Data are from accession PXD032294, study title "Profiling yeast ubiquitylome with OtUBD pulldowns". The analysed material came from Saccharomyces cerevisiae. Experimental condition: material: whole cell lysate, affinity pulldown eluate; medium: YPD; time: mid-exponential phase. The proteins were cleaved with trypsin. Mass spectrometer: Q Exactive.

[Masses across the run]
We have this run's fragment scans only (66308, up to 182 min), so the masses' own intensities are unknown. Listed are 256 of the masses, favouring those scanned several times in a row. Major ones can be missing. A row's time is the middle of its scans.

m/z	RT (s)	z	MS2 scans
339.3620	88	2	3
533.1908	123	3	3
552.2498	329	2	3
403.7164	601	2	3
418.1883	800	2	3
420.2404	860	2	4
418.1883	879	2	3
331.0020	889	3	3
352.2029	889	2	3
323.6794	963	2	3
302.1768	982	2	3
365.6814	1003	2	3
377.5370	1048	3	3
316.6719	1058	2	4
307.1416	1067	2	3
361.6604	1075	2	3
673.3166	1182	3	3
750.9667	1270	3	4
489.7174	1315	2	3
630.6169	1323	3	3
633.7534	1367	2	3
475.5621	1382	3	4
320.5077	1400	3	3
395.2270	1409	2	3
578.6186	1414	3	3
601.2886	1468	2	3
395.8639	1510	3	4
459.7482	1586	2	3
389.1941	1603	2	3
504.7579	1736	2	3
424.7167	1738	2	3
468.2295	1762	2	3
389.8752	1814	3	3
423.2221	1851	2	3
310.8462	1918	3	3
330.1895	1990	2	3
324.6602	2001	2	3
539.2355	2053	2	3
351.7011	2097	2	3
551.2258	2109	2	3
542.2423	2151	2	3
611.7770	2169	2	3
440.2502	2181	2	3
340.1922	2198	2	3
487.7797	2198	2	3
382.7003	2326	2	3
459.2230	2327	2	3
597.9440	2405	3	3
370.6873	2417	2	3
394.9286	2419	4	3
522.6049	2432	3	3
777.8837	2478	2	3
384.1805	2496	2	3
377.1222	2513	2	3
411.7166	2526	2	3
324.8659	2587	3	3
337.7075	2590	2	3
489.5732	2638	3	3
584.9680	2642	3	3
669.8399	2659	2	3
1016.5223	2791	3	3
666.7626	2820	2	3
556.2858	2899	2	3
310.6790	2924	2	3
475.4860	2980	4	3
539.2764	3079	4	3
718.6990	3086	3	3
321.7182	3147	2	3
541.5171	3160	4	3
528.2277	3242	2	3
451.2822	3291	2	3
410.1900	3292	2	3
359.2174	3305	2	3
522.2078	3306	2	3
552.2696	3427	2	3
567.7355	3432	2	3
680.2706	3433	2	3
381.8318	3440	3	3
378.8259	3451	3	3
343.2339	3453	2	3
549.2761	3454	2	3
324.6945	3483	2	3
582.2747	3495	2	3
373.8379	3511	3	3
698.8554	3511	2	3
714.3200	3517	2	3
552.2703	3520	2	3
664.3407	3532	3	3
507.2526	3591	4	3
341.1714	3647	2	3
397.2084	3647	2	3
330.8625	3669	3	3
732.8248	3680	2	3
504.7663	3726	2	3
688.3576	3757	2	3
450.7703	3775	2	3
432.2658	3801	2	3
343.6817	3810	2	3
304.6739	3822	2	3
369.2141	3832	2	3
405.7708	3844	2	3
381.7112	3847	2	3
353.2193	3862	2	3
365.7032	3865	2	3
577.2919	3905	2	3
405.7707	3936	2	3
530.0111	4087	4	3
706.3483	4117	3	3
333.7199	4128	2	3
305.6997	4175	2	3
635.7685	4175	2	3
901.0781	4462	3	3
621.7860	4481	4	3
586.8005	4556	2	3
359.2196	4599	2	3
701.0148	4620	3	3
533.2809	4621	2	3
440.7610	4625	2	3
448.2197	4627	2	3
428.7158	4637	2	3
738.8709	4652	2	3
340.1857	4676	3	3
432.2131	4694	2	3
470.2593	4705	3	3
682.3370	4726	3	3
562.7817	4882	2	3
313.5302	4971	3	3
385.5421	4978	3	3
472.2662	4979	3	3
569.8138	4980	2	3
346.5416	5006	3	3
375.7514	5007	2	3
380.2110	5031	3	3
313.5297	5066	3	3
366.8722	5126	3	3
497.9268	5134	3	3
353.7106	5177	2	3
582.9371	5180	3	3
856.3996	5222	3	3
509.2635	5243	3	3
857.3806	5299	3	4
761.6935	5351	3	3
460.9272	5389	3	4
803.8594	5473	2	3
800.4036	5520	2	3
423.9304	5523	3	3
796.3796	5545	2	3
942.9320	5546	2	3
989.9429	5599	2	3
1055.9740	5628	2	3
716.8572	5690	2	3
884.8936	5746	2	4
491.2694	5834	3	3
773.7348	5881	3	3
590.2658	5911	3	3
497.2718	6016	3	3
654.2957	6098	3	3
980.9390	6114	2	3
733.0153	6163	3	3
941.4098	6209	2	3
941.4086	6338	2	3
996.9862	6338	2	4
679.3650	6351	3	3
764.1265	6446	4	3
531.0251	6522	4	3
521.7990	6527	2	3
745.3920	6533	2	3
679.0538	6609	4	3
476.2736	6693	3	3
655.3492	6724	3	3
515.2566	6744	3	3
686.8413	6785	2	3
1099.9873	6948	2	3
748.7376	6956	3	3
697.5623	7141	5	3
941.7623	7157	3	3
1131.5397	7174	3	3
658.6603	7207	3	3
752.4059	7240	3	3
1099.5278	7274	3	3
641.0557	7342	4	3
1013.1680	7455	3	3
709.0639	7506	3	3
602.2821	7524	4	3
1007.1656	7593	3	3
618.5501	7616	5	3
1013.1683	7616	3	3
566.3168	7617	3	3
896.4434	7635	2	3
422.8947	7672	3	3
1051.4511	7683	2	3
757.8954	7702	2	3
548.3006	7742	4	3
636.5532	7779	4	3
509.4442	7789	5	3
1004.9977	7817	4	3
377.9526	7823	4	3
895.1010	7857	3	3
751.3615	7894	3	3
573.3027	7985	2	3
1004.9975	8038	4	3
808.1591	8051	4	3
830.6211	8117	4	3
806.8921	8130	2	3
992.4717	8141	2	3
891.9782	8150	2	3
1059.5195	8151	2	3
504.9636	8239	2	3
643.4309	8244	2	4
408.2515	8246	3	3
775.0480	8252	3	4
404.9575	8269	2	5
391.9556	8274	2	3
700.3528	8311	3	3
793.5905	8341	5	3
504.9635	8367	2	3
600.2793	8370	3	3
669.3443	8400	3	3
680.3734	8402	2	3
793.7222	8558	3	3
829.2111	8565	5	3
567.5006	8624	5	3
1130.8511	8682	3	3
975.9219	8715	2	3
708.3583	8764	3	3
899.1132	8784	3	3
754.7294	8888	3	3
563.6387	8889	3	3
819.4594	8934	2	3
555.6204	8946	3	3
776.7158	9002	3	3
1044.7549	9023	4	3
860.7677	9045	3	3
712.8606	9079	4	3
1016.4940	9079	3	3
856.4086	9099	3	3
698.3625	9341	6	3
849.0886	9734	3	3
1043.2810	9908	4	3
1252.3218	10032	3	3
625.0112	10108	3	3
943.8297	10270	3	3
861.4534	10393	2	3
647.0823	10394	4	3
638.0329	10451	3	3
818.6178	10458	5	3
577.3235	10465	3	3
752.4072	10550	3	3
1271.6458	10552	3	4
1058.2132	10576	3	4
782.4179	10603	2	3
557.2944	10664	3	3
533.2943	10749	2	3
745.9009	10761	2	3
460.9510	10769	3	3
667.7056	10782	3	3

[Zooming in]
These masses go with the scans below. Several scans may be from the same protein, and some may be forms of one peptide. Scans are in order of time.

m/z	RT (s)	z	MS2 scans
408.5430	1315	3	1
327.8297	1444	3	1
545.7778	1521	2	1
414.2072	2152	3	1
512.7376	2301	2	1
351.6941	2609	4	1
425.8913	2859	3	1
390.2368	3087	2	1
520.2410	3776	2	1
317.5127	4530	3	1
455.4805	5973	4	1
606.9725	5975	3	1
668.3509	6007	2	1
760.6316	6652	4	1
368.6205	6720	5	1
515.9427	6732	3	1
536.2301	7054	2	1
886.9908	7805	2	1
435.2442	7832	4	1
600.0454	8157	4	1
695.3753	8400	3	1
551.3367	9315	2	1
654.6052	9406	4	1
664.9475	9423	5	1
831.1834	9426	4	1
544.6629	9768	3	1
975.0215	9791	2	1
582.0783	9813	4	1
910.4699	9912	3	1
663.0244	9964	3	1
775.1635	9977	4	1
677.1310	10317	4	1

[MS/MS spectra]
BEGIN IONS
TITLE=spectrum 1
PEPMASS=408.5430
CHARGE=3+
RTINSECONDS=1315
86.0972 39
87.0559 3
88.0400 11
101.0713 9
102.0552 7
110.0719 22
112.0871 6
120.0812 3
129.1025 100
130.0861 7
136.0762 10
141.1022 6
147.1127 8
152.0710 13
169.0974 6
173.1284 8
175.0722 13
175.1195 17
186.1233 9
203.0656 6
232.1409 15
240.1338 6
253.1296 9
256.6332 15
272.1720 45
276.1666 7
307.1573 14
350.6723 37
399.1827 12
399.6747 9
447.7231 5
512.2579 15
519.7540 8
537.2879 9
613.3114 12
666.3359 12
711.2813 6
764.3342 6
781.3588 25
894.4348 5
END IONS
Putative peptide: GKGSIDEQHPR
ID confidence: very high, 99%
Source protein: Pyruvate decarboxylase isozyme 1 (PDC1, P06169) (or a close relative)
What each peak is:
  86.0972 imm. L/I
  88.0400 imm. D
  101.0713 imm. Q
  102.0552 imm. E
  110.0719 imm. H
  112.0871 imm. R-NH3
  169.0974 b2-NH3
  175.1195 y1
  186.1233 b2
  272.1720 y2
  447.7231 y7^2+
  519.7540 y9^2+
  537.2879 y4
  666.3359 y5
  764.3342 y6-NH3
  781.3588 y6
  894.4348 y7

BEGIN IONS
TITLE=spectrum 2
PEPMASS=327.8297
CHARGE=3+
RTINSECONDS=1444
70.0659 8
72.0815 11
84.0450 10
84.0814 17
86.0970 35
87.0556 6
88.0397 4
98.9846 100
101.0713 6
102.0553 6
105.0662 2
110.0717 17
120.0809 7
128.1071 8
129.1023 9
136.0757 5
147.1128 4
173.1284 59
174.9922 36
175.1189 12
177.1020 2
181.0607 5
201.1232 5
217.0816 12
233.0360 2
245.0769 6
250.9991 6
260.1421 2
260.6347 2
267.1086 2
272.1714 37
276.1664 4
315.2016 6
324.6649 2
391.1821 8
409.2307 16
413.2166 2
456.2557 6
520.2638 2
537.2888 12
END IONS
Against scan 1, the neutral mass is about 242.14 Da lighter. Shared peaks include scan 1's y1, y2 and y4.
Putative peptide: SIDEQHPR
ID confidence: very high, 99%
Source protein: Pyruvate decarboxylase isozyme 1 (PDC1, P06169) (or a close relative)
What each peak is:
  70.0659 imm. P
  84.0450 imm. E-H2O
  86.0970 imm. L/I
  88.0397 imm. D
  101.0713 imm. Q
  102.0553 imm. E
  110.0717 imm. H
  173.1284 a2
  175.1189 y1
  201.1232 b2
  217.0816 int. DE-CO
  245.0769 int. DE
  260.6347 y4-NH3^2+
  272.1714 y2
  324.6649 y5-H2O^2+
  391.1821 y6^2+
  409.2307 y3
  520.2638 y4-NH3
  537.2888 y4

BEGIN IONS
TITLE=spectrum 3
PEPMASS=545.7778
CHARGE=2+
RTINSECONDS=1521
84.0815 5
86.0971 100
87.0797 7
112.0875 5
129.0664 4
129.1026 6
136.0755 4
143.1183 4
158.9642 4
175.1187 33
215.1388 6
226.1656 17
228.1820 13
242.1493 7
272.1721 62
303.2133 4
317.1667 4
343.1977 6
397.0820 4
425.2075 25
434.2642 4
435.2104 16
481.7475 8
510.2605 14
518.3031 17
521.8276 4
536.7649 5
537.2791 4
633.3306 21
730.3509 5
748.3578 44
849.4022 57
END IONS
Putative peptide: AGLTDDSQKR
ID confidence: very high, 99%
Source protein: Phospho-2-dehydro-3-deoxyheptonate aldolase, phenylalanine-inhibited (ARO3, P14843)
What each peak is:
  84.0815 imm. K-NH3
  86.0971 imm. L/I
  112.0875 imm. R-NH3
  129.0664 b2
  175.1187 y1
  215.1388 int. LT
  242.1493 b3
  303.2133 y2
  317.1667 y5^2+
  343.1977 b4
  425.2075 y7^2+
  481.7475 y8^2+
  510.2605 y9^2+
  518.3031 y4
  633.3306 y5
  730.3509 y6-H2O
  748.3578 y6
  849.4022 y7

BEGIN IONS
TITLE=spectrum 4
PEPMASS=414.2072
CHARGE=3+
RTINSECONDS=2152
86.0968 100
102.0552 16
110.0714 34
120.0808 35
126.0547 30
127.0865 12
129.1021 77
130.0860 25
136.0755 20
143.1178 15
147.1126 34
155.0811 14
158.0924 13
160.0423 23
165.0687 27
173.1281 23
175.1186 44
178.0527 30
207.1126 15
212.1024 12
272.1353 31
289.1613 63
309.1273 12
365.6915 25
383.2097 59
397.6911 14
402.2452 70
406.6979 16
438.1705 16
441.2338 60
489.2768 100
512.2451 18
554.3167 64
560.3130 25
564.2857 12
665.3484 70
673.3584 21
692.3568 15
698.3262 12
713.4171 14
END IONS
Putative peptide: VAEEFSESSKK
ID confidence: low, 60%
Runners-up: none of these [low, 40%]
Source protein: Vacuolar basic amino acid transporter 1 (VBA1, Q04301), if the peptide is right
What each peak is:
  102.0552 imm. E
  120.0808 imm. F
  129.1021 y1-H2O
  130.0860 y1-NH3
  143.1178 a2
  147.1126 y1
  560.3130 y5-H2O
  665.3484 y6

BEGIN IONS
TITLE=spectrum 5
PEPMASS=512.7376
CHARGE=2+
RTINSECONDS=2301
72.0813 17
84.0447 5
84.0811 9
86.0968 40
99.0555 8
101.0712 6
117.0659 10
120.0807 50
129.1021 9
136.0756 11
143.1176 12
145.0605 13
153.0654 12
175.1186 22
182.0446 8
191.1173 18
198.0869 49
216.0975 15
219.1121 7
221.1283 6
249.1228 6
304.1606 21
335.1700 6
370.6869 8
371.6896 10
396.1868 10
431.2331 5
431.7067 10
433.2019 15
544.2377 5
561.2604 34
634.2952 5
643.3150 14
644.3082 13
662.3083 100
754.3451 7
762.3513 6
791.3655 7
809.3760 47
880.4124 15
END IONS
Putative peptide: GSAFTQEER
ID confidence: very high, 99%
Source protein: NAD-dependent malic enzyme, mitochondrial (MAE1, P36013)
What each peak is:
  84.0447 imm. E-H2O
  101.0712 imm. Q
  117.0659 a2
  120.0807 imm. F
  145.0605 b2
  175.1186 y1
  191.1173 int. AF-CO
  198.0869 b3-H2O
  216.0975 b3
  219.1121 int. AF
  221.1283 int. FT-CO
  249.1228 int. FT
  304.1606 y2
  396.1868 y6-H2O^2+
  431.7067 y7-H2O^2+
  433.2019 y3
  544.2377 y4-NH3
  561.2604 y4
  662.3083 y5
  791.3655 y6-H2O
  809.3760 y6
  880.4124 y7

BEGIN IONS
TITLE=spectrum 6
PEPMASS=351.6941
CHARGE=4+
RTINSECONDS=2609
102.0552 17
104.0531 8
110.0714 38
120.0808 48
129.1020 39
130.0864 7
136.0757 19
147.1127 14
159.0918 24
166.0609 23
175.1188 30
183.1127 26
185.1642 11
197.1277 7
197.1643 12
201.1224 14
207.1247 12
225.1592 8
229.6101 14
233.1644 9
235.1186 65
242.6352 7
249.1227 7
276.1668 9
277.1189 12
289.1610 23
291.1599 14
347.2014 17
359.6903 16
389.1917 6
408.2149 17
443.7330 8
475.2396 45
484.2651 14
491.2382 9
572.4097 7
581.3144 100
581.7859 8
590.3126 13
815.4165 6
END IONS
Putative peptide: KIFEAPHPHATR
ID confidence: very high, 99%
Source protein: NAD-dependent malic enzyme, mitochondrial (MAE1, P36013)
What each peak is:
  102.0552 imm. E
  110.0714 imm. H
  120.0808 imm. F
  175.1188 y1
  207.1247 int. PH-CO
  225.1592 b2-NH3
  235.1186 int. PH
  242.6352 y4^2+
  249.1227 int. FE-CO
  276.1668 y2
  277.1189 int. FE
  291.1599 y5^2+
  347.2014 y3
  359.6903 y6^2+
  408.2149 y7^2+
  443.7330 y8^2+
  484.2651 y4
  581.3144 y5
  581.7859 y10^2+
  815.4165 y7

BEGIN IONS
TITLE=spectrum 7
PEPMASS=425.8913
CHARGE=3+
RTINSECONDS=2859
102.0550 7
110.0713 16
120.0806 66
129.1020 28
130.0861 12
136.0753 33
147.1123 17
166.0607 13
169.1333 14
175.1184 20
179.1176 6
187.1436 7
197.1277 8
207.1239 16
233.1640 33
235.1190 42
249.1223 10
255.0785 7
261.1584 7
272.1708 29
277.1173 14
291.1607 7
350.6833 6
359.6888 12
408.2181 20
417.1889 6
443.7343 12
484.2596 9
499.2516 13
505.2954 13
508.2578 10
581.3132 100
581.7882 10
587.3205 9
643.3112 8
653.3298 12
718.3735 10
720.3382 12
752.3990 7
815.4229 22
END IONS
Against scan 6, the neutral mass is about 128.10 Da lighter. The peaks in common include scan 6's y4, y5, y5^2+, y6^2+, y7, y7^2+, y8^2+ and y10^2+.
Putative peptide: IFEAPHPHATR
ID confidence: very high, 99%
Source protein: NAD-dependent malic enzyme, mitochondrial (MAE1, P36013)
What each peak is:
  102.0550 imm. E
  110.0713 imm. H
  120.0806 imm. F
  175.1184 y1
  207.1239 int. PH-CO
  233.1640 a2
  235.1190 int. PH
  249.1223 int. FE-CO
  261.1584 b2
  277.1173 int. FE
  291.1607 y5^2+
  350.6833 y6-H2O^2+
  359.6888 y6^2+
  408.2181 y7^2+
  443.7343 y8^2+
  484.2596 y4
  499.2516 y9-H2O^2+
  508.2578 y9^2+
  581.3132 y5
  581.7882 y10^2+
  718.3735 y6
  815.4229 y7

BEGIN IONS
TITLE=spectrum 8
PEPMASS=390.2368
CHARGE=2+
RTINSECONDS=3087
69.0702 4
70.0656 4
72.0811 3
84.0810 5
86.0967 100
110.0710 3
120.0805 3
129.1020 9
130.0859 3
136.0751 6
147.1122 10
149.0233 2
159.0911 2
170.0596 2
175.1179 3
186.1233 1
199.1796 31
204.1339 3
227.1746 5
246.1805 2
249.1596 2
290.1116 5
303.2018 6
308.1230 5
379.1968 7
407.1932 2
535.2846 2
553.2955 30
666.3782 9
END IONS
Putative peptide: IIYSGVK
ID confidence: very high, 98%
Source protein: Multisite-specific tRNA:(cytosine-C(5))-methyltransferase (NCL1, P38205)
What each peak is:
  72.0811 imm. V
  84.0810 imm. K-NH3
  86.0967 imm. L/I
  129.1020 y1-H2O
  130.0859 y1-NH3
  136.0751 imm. Y
  147.1122 y1
  199.1796 a2
  227.1746 b2
  246.1805 y2
  290.1116 int. YSG-H2O
  303.2018 y3
  308.1230 int. YSG
  407.1932 int. YSGV
  535.2846 y5-H2O
  553.2955 y5
  666.3782 y6

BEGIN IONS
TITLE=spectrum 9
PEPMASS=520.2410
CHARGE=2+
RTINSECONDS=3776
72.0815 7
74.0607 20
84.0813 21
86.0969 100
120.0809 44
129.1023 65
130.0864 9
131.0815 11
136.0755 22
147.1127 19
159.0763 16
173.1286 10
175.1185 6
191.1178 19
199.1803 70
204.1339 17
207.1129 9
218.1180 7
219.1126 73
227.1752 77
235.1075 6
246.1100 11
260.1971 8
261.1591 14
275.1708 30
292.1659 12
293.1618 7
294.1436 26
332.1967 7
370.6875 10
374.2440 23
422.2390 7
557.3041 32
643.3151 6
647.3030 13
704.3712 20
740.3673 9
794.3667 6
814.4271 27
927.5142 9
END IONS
Putative peptide: TGSFSYSYK
ID confidence: moderate, 80%
Runners-up: none of these [very low, 20%]
Source protein: Pyruvate decarboxylase isozyme 1 (PDC1, P06169) (or a close relative), if the peptide is right
What each peak is:
  74.0607 a1
  84.0813 imm. K-NH3
  120.0809 imm. F
  129.1023 y1-H2O
  130.0864 y1-NH3
  131.0815 a2
  136.0755 imm. Y
  147.1127 y1
  159.0763 b2
  246.1100 b3
  292.1659 y2-H2O
  647.3030 y5
  794.3667 y6

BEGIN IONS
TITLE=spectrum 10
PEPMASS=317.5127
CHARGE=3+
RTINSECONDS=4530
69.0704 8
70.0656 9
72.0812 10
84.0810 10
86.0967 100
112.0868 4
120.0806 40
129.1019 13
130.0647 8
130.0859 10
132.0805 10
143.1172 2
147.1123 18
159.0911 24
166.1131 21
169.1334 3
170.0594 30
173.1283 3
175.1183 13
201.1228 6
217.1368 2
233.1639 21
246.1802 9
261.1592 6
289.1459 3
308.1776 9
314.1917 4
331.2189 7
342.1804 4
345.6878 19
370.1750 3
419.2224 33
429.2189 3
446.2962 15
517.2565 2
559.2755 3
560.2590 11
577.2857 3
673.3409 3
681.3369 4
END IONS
Putative peptide: IFLMDRR
ID confidence: very high, 99%
Source protein: NAD-dependent malic enzyme, mitochondrial (MAE1, P36013)
What each peak is:
  86.0967 imm. L/I
  112.0868 imm. R-NH3
  120.0806 imm. F
  166.1131 y2^2+
  175.1183 y1
  233.1639 a2
  261.1592 b2
  289.1459 y4^2+
  314.1917 y2-NH3
  331.2189 y2
  345.6878 y5^2+
  419.2224 y6^2+
  429.2189 y3-NH3
  559.2755 y4-H2O
  560.2590 y4-NH3
  577.2857 y4
  673.3409 y5-NH3

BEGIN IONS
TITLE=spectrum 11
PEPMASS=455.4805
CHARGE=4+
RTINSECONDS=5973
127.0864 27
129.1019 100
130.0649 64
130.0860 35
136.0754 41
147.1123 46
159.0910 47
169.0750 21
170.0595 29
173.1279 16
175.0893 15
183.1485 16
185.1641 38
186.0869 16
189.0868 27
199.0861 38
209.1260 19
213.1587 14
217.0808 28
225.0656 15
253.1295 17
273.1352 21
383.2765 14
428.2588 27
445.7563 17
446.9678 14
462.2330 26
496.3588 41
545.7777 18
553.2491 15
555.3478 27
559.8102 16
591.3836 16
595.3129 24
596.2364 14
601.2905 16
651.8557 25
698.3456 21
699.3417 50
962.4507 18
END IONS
Putative peptide: NWSELVKENEKWEK
ID confidence: high, 90%
Source protein: Multisite-specific tRNA:(cytosine-C(5))-methyltransferase (NCL1, P38205)
What each peak is:
  129.1019 y1-H2O
  130.0860 y1-NH3
  147.1123 y1
  159.0910 imm. W
  273.1352 a2
  462.2330 y3
  545.7777 y8^2+
  595.3129 y9^2+
  651.8557 y10^2+
  962.4507 y7

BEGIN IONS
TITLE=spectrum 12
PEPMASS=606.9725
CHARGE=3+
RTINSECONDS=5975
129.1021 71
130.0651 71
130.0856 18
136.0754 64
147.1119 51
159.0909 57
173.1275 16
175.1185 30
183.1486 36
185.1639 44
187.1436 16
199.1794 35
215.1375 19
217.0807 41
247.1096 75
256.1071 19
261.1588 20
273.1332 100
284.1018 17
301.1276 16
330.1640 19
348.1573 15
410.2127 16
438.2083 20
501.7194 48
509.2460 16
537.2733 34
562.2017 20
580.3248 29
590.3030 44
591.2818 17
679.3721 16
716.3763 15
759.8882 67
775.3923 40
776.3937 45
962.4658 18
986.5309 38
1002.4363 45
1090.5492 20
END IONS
Putative peptide: NWSELVKENEKWEK
ID confidence: high, 90%
Source protein: Multisite-specific tRNA:(cytosine-C(5))-methyltransferase (NCL1, P38205)
What each peak is:
  129.1021 y1-H2O
  130.0856 y1-NH3
  147.1119 y1
  159.0909 imm. W
  273.1332 a2
  284.1018 b2-NH3
  301.1276 b2
  330.1640 int. SEL
  716.3763 y11^2+
  759.8882 y12^2+
  962.4658 y7
  1090.5492 y8

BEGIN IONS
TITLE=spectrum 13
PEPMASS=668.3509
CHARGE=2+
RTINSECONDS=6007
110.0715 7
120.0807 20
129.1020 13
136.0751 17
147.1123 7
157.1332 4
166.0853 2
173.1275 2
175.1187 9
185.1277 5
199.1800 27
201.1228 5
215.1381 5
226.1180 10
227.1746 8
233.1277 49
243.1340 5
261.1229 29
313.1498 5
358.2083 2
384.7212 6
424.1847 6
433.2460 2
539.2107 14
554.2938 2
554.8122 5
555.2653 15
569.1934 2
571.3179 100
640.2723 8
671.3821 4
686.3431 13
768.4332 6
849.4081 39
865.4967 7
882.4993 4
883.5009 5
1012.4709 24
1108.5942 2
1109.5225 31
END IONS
Putative peptide: ILPYYDPAVER
ID confidence: very high, 99%
Source protein: Probable oxidoreductase ENV9 (ENV9, Q08651)
What each peak is:
  136.0751 imm. Y
  175.1187 y1
  199.1800 a2
  227.1746 b2
  233.1277 int. PY-CO
  261.1229 int. PY
  424.1847 int. PYY
  539.2107 int. PYYD
  554.2938 y5-NH3
  555.2653 y9^2+
  571.3179 y5
  686.3431 y6
  849.4081 y7
  1012.4709 y8
  1109.5225 y9

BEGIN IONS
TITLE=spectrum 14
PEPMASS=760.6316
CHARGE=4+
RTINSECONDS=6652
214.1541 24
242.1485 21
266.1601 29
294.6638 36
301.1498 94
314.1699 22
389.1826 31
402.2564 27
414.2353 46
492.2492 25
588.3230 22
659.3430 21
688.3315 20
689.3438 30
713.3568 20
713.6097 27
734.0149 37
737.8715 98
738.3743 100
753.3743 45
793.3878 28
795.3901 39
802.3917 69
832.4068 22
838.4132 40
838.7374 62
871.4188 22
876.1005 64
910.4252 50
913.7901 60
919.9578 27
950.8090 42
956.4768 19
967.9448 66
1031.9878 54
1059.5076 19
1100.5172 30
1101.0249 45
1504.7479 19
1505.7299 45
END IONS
Putative peptide: TAQLIEALHKDTDEPSGFVVANDADARR
ID confidence: very high, 99%
Source protein: Multisite-specific tRNA:(cytosine-C(5))-methyltransferase (NCL1, P38205)
What each peak is:
  214.1541 int. QL-CO
  242.1485 int. QL
  266.1601 int. HK
  294.6638 y5^2+
  301.1498 b3
  314.1699 int. IEA
  389.1826 int. PSGF
  402.2564 y3
  414.2353 b4
  492.2492 y14^3+
  588.3230 y5
  688.3315 y19^3+
  689.3438 y13^2+
  734.0149 y20^3+
  737.8715 y14^2+
  738.3743 y14^2+ M+1
  793.3878 y15-H2O^2+
  795.3901 y22^3+
  802.3917 y15^2+
  838.4132 y23^3+
  876.1005 y24^3+
  910.4252 y17^2+
  913.7901 y25^3+
  956.4768 y26^3+
  967.9448 y18^2+
  1031.9878 y19^2+
  1100.5172 y20^2+
  1101.0249 y20^2+ M+1

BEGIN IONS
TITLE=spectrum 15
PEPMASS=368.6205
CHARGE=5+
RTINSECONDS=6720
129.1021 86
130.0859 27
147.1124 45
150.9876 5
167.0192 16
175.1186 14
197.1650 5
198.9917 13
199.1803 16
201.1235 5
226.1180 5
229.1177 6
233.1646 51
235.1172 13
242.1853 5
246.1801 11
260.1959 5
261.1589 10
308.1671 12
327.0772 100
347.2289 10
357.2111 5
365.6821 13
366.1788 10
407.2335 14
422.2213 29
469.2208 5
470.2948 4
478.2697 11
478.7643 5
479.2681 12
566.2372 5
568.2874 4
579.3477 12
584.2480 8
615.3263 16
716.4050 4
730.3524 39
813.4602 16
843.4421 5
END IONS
Putative peptide: LKIDVTDKIPHSFVVK
ID confidence: high, 90%
Source protein: Lipid droplet-associated triacylglycerol lipase (YPR147C, Q06522)
What each peak is:
  129.1021 y1-H2O
  130.0859 y1-NH3
  147.1124 y1
  242.1853 b2
  246.1801 y2
  357.2111 int. KID
  407.2335 y7^2+
  469.2208 int. PHSF
  470.2948 b4
  568.2874 int. PHSFV
  579.3477 y5
  716.4050 y6
  813.4602 y7
Looks chimeric with: FLLDHMSLK/3 at m/z 368.54, with y2 260.1959, b2 261.1589, y3 347.2289, y4 478.2697, y5 615.3263, y6 730.3524

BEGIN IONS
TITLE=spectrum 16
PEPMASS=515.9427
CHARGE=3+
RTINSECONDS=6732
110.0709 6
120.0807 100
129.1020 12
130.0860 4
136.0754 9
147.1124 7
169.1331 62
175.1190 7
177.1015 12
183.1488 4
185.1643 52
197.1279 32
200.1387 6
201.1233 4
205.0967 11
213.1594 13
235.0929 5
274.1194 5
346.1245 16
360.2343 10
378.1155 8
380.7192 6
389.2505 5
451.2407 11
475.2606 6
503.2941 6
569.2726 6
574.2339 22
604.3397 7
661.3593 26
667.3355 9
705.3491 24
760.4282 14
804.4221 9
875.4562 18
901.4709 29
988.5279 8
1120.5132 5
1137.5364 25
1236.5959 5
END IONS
Putative peptide: VLPVC(+45.99)LDVGTNNKK
ID confidence: very high, 99%
Source protein: NAD-dependent malic enzyme, mitochondrial (MAE1, P36013)
What each peak is:
  129.1020 y1-H2O
  130.0860 y1-NH3
  147.1124 y1
  185.1643 a2
  213.1594 b2
  346.1245 int. PVC(+45.99)
  378.1155 int. C(+45.99)LD
  380.7192 y7^2+
  389.2505 y3
  503.2941 y4
  569.2726 y10^2+
  574.2339 int. PVC(+45.99)LD
  604.3397 y5
  661.3593 y6
  667.3355 y12^2+
  760.4282 y7
  875.4562 y8
  1120.5132 y10-NH3
  1137.5364 y10
  1236.5959 y11

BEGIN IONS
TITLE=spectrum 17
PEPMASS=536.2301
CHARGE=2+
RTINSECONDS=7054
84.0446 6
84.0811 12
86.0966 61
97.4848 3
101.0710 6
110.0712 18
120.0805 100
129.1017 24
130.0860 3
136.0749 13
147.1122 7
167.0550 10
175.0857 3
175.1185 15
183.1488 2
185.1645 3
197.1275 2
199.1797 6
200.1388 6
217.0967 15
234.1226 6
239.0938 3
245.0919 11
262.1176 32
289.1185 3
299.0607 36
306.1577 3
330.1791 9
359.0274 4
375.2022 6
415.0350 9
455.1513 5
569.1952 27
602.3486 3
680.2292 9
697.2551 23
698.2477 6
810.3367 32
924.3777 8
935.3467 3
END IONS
Putative peptide: FNLQNC(+45.99)MR
ID confidence: very high, 99%
Source protein: Multisite-specific tRNA:(cytosine-C(5))-methyltransferase (NCL1, P38205)
What each peak is:
  84.0446 imm. Q-NH3
  86.0966 imm. L/I
  101.0710 imm. Q
  120.0805 imm. F
  175.1185 y1
  234.1226 a2
  245.0919 b2-NH3
  262.1176 b2
  306.1577 y2
  375.2022 b3
  455.1513 y3
  569.1952 y4
  680.2292 y5-NH3
  697.2551 y5
  810.3367 y6
  924.3777 y7

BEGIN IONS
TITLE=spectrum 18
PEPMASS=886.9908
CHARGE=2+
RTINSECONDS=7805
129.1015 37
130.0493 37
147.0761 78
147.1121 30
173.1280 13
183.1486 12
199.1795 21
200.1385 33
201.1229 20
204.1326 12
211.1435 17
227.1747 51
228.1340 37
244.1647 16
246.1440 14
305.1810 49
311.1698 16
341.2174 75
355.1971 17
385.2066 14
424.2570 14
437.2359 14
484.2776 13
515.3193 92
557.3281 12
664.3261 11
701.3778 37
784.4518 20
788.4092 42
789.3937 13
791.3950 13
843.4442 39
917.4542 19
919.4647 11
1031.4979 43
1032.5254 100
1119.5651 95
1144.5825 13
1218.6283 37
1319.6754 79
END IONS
Putative peptide: ILNITVSPASIYEQPK
ID confidence: very high, 99%
Source protein: Triacylglycerol lipase 5 (TGL5, Q12043)
What each peak is:
  129.1015 y1-H2O
  147.1121 y1
  173.1280 int. TV-CO
  199.1795 a2
  200.1385 int. LN-CO
  201.1229 int. TV
  227.1747 b2
  228.1340 int. LN
  244.1647 y2
  341.2174 b3
  355.1971 y3-NH3
  385.2066 int. TVSP
  664.3261 y5
  1032.5254 y9
  1119.5651 y10
  1218.6283 y11
  1319.6754 y12

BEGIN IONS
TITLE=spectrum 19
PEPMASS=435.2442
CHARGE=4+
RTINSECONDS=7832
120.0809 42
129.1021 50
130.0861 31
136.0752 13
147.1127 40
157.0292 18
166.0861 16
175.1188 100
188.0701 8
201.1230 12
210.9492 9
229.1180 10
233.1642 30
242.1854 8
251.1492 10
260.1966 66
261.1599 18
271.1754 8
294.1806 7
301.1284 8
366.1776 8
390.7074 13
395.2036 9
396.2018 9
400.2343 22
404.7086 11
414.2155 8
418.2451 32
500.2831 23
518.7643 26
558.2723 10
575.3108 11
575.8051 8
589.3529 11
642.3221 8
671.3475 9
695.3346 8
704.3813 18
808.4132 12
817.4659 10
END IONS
Putative peptide: LGSLHYIHLDLTDLK
ID confidence: high, 90%
Source protein: Probable oxidoreductase ENV9 (ENV9, Q08651)
What each peak is:
  129.1021 y1-H2O
  130.0861 y1-NH3
  136.0752 imm. Y
  147.1127 y1
  242.1854 y2-H2O
  260.1966 y2
  366.1776 int. HLD
  395.2036 int. GSLH
  400.2343 y7-H2O^2+
  414.2155 int. LHY
  575.3108 b10^2+
  589.3529 y5
  671.3475 b6
  704.3813 y6
  817.4659 y7

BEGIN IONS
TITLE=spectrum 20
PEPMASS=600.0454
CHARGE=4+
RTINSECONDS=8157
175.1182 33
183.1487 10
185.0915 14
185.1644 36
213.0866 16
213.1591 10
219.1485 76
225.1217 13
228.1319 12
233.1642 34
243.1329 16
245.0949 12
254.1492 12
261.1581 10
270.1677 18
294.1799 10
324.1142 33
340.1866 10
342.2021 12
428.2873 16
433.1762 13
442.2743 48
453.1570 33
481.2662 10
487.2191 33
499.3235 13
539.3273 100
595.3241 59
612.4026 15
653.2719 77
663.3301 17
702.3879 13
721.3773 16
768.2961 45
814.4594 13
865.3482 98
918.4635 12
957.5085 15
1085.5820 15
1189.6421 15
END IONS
Putative peptide: FRKPEGVFLDITEPDSIEC(+45.99)R
ID confidence: very high, 99%
Source protein: NAD-dependent malic enzyme, mitochondrial (MAE1, P36013)
What each peak is:
  175.1182 y1
  185.0915 int. PD-CO
  213.0866 int. PD
  225.1217 int. IE-H2O
  233.1642 int. FL-CO
  243.1329 int. IE
  261.1581 int. FL
  324.1142 y2
  342.2021 int. LDI
  433.1762 y7^2+
  453.1570 y3
  481.2662 b8^2+
  595.3241 b10^2+
  653.2719 y5
  702.3879 b12^2+
  768.2961 y6
  814.4594 b7
  865.3482 y7
  1189.6421 b10

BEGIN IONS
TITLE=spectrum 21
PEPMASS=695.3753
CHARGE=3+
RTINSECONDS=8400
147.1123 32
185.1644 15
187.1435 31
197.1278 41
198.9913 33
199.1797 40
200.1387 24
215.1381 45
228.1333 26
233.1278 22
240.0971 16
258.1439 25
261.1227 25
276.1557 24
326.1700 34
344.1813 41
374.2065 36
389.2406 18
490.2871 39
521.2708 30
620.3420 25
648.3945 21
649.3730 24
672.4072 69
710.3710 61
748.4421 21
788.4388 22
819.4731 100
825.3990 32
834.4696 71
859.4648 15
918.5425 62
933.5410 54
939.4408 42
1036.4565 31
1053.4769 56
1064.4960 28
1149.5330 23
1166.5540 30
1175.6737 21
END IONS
Putative peptide: GLKPYLFVLNNDGYTIEK
ID confidence: very high, 99%
Source protein: Pyruvate decarboxylase isozyme 1 (PDC1, P06169) (or a close relative)
What each peak is:
  147.1123 y1
  187.1435 int. TI-CO
  197.1278 int. TI-H2O
  200.1387 int. LN-CO
  215.1381 int. TI
  228.1333 int. LN
  233.1278 int. PY-CO
  258.1439 y2-H2O
  261.1227 int. PY
  276.1557 y2
  326.1700 int. TIE-H2O
  344.1813 int. TIE
  374.2065 int. PYL
  389.2406 y3
  490.2871 y4
  620.3420 int. PYLFV
  672.4072 b6
  710.3710 y6
  819.4731 b7
  825.3990 y7
  918.5425 b8
  939.4408 y8
  1036.4565 y9-NH3
  1053.4769 y9
  1149.5330 y10-NH3
  1166.5540 y10

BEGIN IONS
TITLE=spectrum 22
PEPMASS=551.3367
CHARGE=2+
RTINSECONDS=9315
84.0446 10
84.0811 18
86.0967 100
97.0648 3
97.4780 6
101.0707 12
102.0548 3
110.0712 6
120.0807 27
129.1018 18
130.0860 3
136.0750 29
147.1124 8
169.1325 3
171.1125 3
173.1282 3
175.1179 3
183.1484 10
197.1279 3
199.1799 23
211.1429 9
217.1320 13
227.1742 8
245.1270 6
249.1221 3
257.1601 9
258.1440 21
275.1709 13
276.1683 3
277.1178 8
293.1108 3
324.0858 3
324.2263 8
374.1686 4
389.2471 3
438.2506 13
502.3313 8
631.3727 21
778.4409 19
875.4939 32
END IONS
Putative peptide: ILPFELLTR
ID confidence: very high, 99%
Source protein: Vacuolar basic amino acid transporter 1 (VBA1, Q04301)
What each peak is:
  84.0446 imm. E-H2O
  86.0967 imm. L/I
  102.0548 imm. E
  120.0807 imm. F
  175.1179 y1
  183.1484 int. LP-CO
  199.1799 a2
  211.1429 int. LP
  217.1320 int. PF-CO
  227.1742 b2
  245.1270 int. PF
  249.1221 int. FE-CO
  276.1683 y2
  277.1178 int. FE
  324.2263 b3
  374.1686 int. PFE
  389.2471 y3
  438.2506 y7^2+
  502.3313 y4
  631.3727 y5
  778.4409 y6
  875.4939 y7

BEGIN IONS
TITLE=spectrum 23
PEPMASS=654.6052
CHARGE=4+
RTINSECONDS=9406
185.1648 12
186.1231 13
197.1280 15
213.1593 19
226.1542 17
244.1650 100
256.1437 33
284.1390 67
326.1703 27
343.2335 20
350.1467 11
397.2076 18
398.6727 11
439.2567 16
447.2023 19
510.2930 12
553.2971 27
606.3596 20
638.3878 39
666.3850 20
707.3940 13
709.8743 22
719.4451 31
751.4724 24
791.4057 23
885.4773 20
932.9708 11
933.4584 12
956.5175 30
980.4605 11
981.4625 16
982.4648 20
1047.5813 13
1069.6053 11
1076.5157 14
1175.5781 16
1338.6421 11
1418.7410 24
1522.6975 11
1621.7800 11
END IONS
Putative peptide: IKAPVELPWYPDHLAWQLDVPK
ID confidence: high, 90%
Source protein: Multisite-specific tRNA:(cytosine-C(5))-methyltransferase (NCL1, P38205)
What each peak is:
  197.1280 b4-NH3^2+
  226.1542 y2-H2O
  244.1650 y2
  326.1703 int. PVE
  343.2335 y3
  350.1467 int. PDH
  397.2076 int. APVE
  439.2567 int. PVEL
  447.2023 int. PWY
  638.3878 b6
  709.8743 y12^2+
  751.4724 b7
  791.4057 y13^2+
  885.4773 y7
  932.9708 y15^2+
  956.5175 y8
  1069.6053 y9
  1418.7410 y12

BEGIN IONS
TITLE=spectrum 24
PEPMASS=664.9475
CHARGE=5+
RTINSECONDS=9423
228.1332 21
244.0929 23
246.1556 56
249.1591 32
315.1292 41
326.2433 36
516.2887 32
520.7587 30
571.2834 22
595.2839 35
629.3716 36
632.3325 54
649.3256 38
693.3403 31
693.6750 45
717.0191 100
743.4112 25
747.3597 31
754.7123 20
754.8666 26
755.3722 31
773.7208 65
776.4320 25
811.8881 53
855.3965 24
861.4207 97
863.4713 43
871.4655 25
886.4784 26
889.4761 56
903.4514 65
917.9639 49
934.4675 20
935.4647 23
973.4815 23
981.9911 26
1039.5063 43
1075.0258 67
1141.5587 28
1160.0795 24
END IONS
Putative peptide: VLIYGAGSAGLGIADQIVNHMVTHGVDKEEAR
ID confidence: very high, 99%
Source protein: NAD-dependent malic enzyme, mitochondrial (MAE1, P36013)
What each peak is:
  228.1332 int. GLG
  244.0929 int. DQ
  246.1556 y2
  315.1292 int. ADQ
  326.2433 b3
  520.7587 y9^2+
  571.2834 y10^2+
  632.3325 y5
  693.3403 y18^3+
  693.6750 y18^3+ M+1
  717.0191 y19^3+
  743.4112 b8-H2O
  747.3597 y6
  754.7123 y20^3+
  754.8666 y13^2+
  755.3722 y13^2+ M+1
  773.7208 y21^3+
  811.8881 y14^2+
  861.4207 y15^2+
  871.4655 b10-H2O
  889.4761 b10
  903.4514 y8
  917.9639 y16^2+
  973.4815 y17-NH3^2+
  981.9911 y17^2+
  1039.5063 y18^2+
  1075.0258 y19^2+
  1141.5587 y10
  1160.0795 y21^2+
Looks chimeric with: THNLEPYFESFINNLR/3 at m/z 665.33, with y4 516.2887, b5 595.2839, y5 629.3716, b7 855.3965, y7 863.4713

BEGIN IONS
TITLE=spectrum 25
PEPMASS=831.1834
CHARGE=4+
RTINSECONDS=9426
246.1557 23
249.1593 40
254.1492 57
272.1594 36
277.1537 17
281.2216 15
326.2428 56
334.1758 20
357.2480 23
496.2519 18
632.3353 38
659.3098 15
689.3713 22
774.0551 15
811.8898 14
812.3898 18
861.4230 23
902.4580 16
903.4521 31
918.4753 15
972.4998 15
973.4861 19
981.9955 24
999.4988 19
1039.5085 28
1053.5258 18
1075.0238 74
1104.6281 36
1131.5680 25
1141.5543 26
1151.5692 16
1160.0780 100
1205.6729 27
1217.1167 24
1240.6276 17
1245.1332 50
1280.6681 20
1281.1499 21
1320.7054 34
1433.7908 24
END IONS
Putative peptide: VLIYGAGSAGLGIADQIVNHMVTHGVDKEEAR via the M+1 peak
ID confidence: high, 90%
Source protein: NAD-dependent malic enzyme, mitochondrial (MAE1, P36013)
What each peak is:
  246.1557 y2
  249.1593 int. IY-CO
  277.1537 int. IY
  326.2428 b3
  334.1758 int. IYG
  632.3353 y5
  811.8898 y14^2+
  812.3898 y14^2+ M+1
  861.4230 y15^2+
  903.4521 y8
  973.4861 y17-NH3^2+
  981.9955 y17^2+
  1039.5085 y18^2+
  1075.0238 y19^2+
  1131.5680 y20^2+
  1141.5543 y10
  1151.5692 y21-NH3^2+
  1160.0780 y21^2+
  1240.6276 y11
  1245.1332 y23^2+

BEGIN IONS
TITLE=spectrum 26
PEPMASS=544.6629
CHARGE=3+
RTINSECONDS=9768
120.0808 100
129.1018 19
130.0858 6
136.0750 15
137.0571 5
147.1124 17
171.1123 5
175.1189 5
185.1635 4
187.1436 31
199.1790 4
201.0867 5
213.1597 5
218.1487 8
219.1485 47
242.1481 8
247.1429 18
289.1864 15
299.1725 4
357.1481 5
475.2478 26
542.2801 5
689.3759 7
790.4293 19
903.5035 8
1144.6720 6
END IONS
Putative peptide: FVLQKLLTTIADAAK
ID confidence: very high, 99%
Source protein: Pyruvate decarboxylase isozyme 1 (PDC1, P06169)
What each peak is:
  120.0808 imm. F
  129.1018 y1-H2O
  130.0858 y1-NH3
  147.1124 y1
  185.1635 int. VL-CO
  213.1597 int. VL
  218.1487 y2
  219.1485 a2
  242.1481 int. LQ
  247.1429 b2
  289.1864 y3
  475.2478 y5
  689.3759 y7
  790.4293 y8
  903.5035 y9
  1144.6720 y11

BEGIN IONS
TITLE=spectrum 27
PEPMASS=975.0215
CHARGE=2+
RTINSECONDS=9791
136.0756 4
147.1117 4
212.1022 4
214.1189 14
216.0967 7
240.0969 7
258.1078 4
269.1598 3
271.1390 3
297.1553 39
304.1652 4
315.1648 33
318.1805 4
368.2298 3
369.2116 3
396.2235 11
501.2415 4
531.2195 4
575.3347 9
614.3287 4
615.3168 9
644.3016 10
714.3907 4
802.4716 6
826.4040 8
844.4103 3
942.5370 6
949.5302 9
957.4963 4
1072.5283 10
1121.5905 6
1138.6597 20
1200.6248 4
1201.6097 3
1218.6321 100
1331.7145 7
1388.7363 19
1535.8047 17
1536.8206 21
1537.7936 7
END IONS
Putative peptide: VNTVFGLPGDFNLSLLDK
ID confidence: very high, 99%
Source protein: Pyruvate decarboxylase isozyme 1 (PDC1, P06169)
What each peak is:
  147.1117 y1
  214.1189 b2
  216.0967 int. NT
  297.1553 b3-H2O
  304.1652 int. VFG
  315.1648 b3
  318.1805 int. FGL
  396.2235 b4-H2O
  531.2195 int. PGDFN
  575.3347 y5
  644.3016 int. PGDFNL
  802.4716 y7
  949.5302 y8
  1200.6248 y11-H2O
  1201.6097 y11-NH3
  1218.6321 y11
  1331.7145 y12
  1388.7363 y13
  1535.8047 y14
  1536.8206 y14 M+1

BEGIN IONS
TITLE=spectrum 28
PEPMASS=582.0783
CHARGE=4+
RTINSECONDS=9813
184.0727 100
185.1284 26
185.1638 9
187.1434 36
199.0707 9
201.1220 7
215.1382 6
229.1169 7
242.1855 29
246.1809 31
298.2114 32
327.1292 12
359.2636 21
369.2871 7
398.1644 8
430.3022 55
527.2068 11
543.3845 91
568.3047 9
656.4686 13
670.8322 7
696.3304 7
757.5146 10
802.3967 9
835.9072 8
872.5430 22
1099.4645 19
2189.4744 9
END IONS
Putative peptide: LKPNDAESEKEVIDTILALVK
ID confidence: very high, 99%
Source protein: Pyruvate decarboxylase isozyme 1 (PDC1, P06169)
What each peak is:
  185.1284 int. LA
  187.1434 int. TI-CO
  201.1220 int. EV-CO
  215.1382 int. TI
  229.1169 int. EV
  242.1855 b2
  246.1809 y2
  298.2114 int. ILA
  327.1292 int. PND
  359.2636 y3
  398.1644 int. PNDA
  430.3022 y4
  527.2068 int. PNDAE
  543.3845 y5
  568.3047 b5
  656.4686 y6
  670.8322 b12^2+
  757.5146 y7
  872.5430 y8

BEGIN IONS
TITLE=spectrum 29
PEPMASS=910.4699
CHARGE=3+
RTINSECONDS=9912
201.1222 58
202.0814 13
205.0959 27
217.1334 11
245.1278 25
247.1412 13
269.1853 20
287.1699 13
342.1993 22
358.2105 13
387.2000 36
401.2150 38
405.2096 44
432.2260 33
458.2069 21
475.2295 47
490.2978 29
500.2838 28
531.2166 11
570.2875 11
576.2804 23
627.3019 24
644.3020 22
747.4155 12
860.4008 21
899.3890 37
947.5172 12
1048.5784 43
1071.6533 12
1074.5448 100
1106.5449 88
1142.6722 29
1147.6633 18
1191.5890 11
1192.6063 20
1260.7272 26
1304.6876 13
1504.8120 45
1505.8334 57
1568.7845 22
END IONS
Putative peptide: TVFGLPGDFNLSLLDKIYEVEGM(+15.99)R
ID confidence: high, 90%
Source protein: Pyruvate decarboxylase isozyme 1 (PDC1, P06169)
What each peak is:
  201.1222 b2
  342.1993 int. LLD
  387.2000 b4-H2O
  405.2096 b4
  500.2838 b5-H2O
  531.2166 int. PGDFN
  644.3020 int. PGDFNL
  899.3890 y7
  1074.5448 y19-CH4SO^2+
  1106.5449 y19^2+
  1191.5890 y21^2+
  1568.7845 y13

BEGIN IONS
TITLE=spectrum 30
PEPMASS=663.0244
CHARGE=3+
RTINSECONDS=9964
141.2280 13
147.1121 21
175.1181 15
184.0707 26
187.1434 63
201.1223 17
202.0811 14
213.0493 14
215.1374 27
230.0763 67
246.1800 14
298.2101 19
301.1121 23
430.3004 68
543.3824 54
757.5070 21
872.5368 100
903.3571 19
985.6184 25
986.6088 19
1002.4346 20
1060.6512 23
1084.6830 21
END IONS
Relative to scan 28, the neutral mass is about 338.23 Da lighter. Recurring here: scan 28's y2, y4, y5, y7 and y8. Shifted by that mass: scan 28's b5 to 230.0763 (b2 here).
Putative peptide: NDAESEKEVIDTILALVK
ID confidence: very high, 99%
Source protein: Pyruvate decarboxylase isozyme 1 (PDC1, P06169)
What each peak is:
  147.1121 y1
  187.1434 int. TI-CO
  202.0811 a2
  213.0493 b2-NH3
  215.1374 int. TI
  230.0763 b2
  246.1800 y2
  298.2101 int. ILA
  301.1121 b3
  430.3004 y4
  543.3824 y5
  757.5070 y7
  872.5368 y8
  903.3571 b8
  985.6184 y9
  1002.4346 b9
  1084.6830 y10

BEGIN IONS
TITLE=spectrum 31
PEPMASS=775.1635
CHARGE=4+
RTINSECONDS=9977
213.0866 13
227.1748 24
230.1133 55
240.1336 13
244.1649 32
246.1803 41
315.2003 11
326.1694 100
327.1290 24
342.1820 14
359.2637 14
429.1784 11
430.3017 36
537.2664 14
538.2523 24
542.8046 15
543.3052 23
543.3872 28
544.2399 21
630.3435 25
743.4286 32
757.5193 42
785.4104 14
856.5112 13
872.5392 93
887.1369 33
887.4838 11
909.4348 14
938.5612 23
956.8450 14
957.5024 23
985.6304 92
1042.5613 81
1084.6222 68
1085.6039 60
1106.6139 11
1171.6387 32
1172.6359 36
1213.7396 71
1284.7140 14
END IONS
Compared with scan 28, the neutral mass is about 772.34 Da heavier. Recurring here: that scan's y2, y3, y4, y5, y7 and y8.
Putative peptide: QTPIDMSLKPNDAESEKEVIDTILALVK
ID confidence: high, 90%
Source protein: Pyruvate decarboxylase isozyme 1 (PDC1, P06169)
What each peak is:
  213.0866 b2-NH3
  227.1748 int. IL
  230.1133 b2
  246.1803 y2
  326.1694 int. PID
  327.1290 int. PND
  359.2637 y3
  430.3017 y4
  537.2664 b5-H2O
  538.2523 b5-NH3
  543.3872 y5
  544.2399 int. PIDMS
  757.5193 y7
  872.5392 y8
  956.8450 y26^3+
  985.6304 y9
  1042.5613 y19^2+
  1106.6139 y20^2+
  1213.7396 y11

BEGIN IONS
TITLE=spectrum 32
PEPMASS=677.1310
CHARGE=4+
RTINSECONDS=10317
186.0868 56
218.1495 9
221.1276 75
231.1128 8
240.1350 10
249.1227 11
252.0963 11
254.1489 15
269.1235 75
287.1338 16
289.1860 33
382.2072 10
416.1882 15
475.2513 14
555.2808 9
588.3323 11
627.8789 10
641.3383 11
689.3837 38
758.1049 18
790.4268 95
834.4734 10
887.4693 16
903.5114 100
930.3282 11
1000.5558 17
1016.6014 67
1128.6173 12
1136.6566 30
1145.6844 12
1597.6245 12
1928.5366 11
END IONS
Relative to scan 26, the neutral mass is about 1073.53 Da heavier. Shared peaks include that scan's y2, y3, y5, y7, y8 and y9.
Putative peptide: NATFPGVQMKFVLQKLLTTIADAAK
ID confidence: high, 90%
Source protein: Pyruvate decarboxylase isozyme 1 (PDC1, P06169)
What each peak is:
  186.0868 b2
  218.1495 y2
  221.1276 int. TF-CO
  231.1128 int. TF-H2O
  249.1227 int. TF
  254.1489 int. PGV
  269.1235 b3-H2O
  287.1338 b3
  289.1860 y3
  382.2072 int. PGVQ
  416.1882 b4-H2O
  475.2513 y5
  588.3323 y6
  627.8789 y12-H2O^2+
  641.3383 int. PGVQMK
  689.3837 y7
  758.1049 y21^3+
  790.4268 y8
  903.5114 y9
  1000.5558 b18-NH3^2+
  1016.6014 y10
  1136.6566 y21^2+

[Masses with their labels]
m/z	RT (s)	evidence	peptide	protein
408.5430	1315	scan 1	GKGSIDEQHPR	PDC1 (or a close relative)
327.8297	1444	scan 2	SIDEQHPR	PDC1 (or a close relative)
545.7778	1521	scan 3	AGLTDDSQKR	ARO3
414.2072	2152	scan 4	VAEEFSESSKK (uncertain)	VBA1, if the peptide is right
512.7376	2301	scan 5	GSAFTQEER	MAE1
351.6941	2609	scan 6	KIFEAPHPHATR	MAE1
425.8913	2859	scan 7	IFEAPHPHATR	MAE1
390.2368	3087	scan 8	IIYSGVK	NCL1
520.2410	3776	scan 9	TGSFSYSYK (uncertain)	PDC1 (or a close relative), if the peptide is right
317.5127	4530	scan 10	IFLMDRR	MAE1
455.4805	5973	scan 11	NWSELVKENEKWEK	NCL1
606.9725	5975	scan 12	NWSELVKENEKWEK	NCL1
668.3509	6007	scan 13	ILPYYDPAVER	ENV9
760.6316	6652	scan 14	TAQLIEALHKDTDEPSGFVVANDADARR	NCL1
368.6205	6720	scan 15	LKIDVTDKIPHSFVVK	YPR147C
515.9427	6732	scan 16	VLPVC(+45.99)LDVGTNNKK	MAE1
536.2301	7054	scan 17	FNLQNC(+45.99)MR	NCL1
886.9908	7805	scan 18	ILNITVSPASIYEQPK	TGL5
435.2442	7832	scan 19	LGSLHYIHLDLTDLK	ENV9
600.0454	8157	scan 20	FRKPEGVFLDITEPDSIEC(+45.99)R	MAE1
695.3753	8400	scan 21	GLKPYLFVLNNDGYTIEK	PDC1 (or a close relative)
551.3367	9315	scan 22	ILPFELLTR	VBA1
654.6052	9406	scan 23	IKAPVELPWYPDHLAWQLDVPK	NCL1
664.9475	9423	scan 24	VLIYGAGSAGLGIADQIVNHMVTHGVDKEEAR	MAE1
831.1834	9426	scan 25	VLIYGAGSAGLGIADQIVNHMVTHGVDKEEAR via the M+1 peak	MAE1
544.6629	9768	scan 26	FVLQKLLTTIADAAK	PDC1
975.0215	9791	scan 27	VNTVFGLPGDFNLSLLDK	PDC1
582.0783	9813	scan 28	LKPNDAESEKEVIDTILALVK	PDC1
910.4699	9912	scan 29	TVFGLPGDFNLSLLDKIYEVEGM(+15.99)R	PDC1
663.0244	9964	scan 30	NDAESEKEVIDTILALVK	PDC1
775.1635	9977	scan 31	QTPIDMSLKPNDAESEKEVIDTILALVK	PDC1
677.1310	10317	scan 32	NATFPGVQMKFVLQKLLTTIADAAK	PDC1

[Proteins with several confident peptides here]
- Scans 1, 2, 21, 26, 27, 28, 29, 30, 31 and 32: 10 peptides of Pyruvate decarboxylase isozyme 1 (PDC1, P06169). These scans cover residues 19-44, 182-209, 248-258, 318-342 and 461-478 of its 563 residues. 3 of the peptides could also come from a close relative. Scan 9 may belong here too.
- Scans 5, 6, 7, 10, 16, 20, 24 and 25: 7 peptides of NAD-dependent malic enzyme, mitochondrial (MAE1, P36013). These scans cover residues 76-87, 112-120, 202-221, 274-287, 382-413 and 416-422 of its 669 residues.
- Scans 8, 11, 12, 14, 17 and 23: 5 peptides of Multisite-specific tRNA:(cytosine-C(5))-methyltransferase (NCL1, P38205). These scans cover residues 26-39, 101-122, 180-207, 385-392 and 520-526 of its 684 residues.
- Scans 13 and 19: 2 peptides of Probable oxidoreductase ENV9 (ENV9, Q08651). These scans cover residues 6-16 and 88-102 of its 330 residues.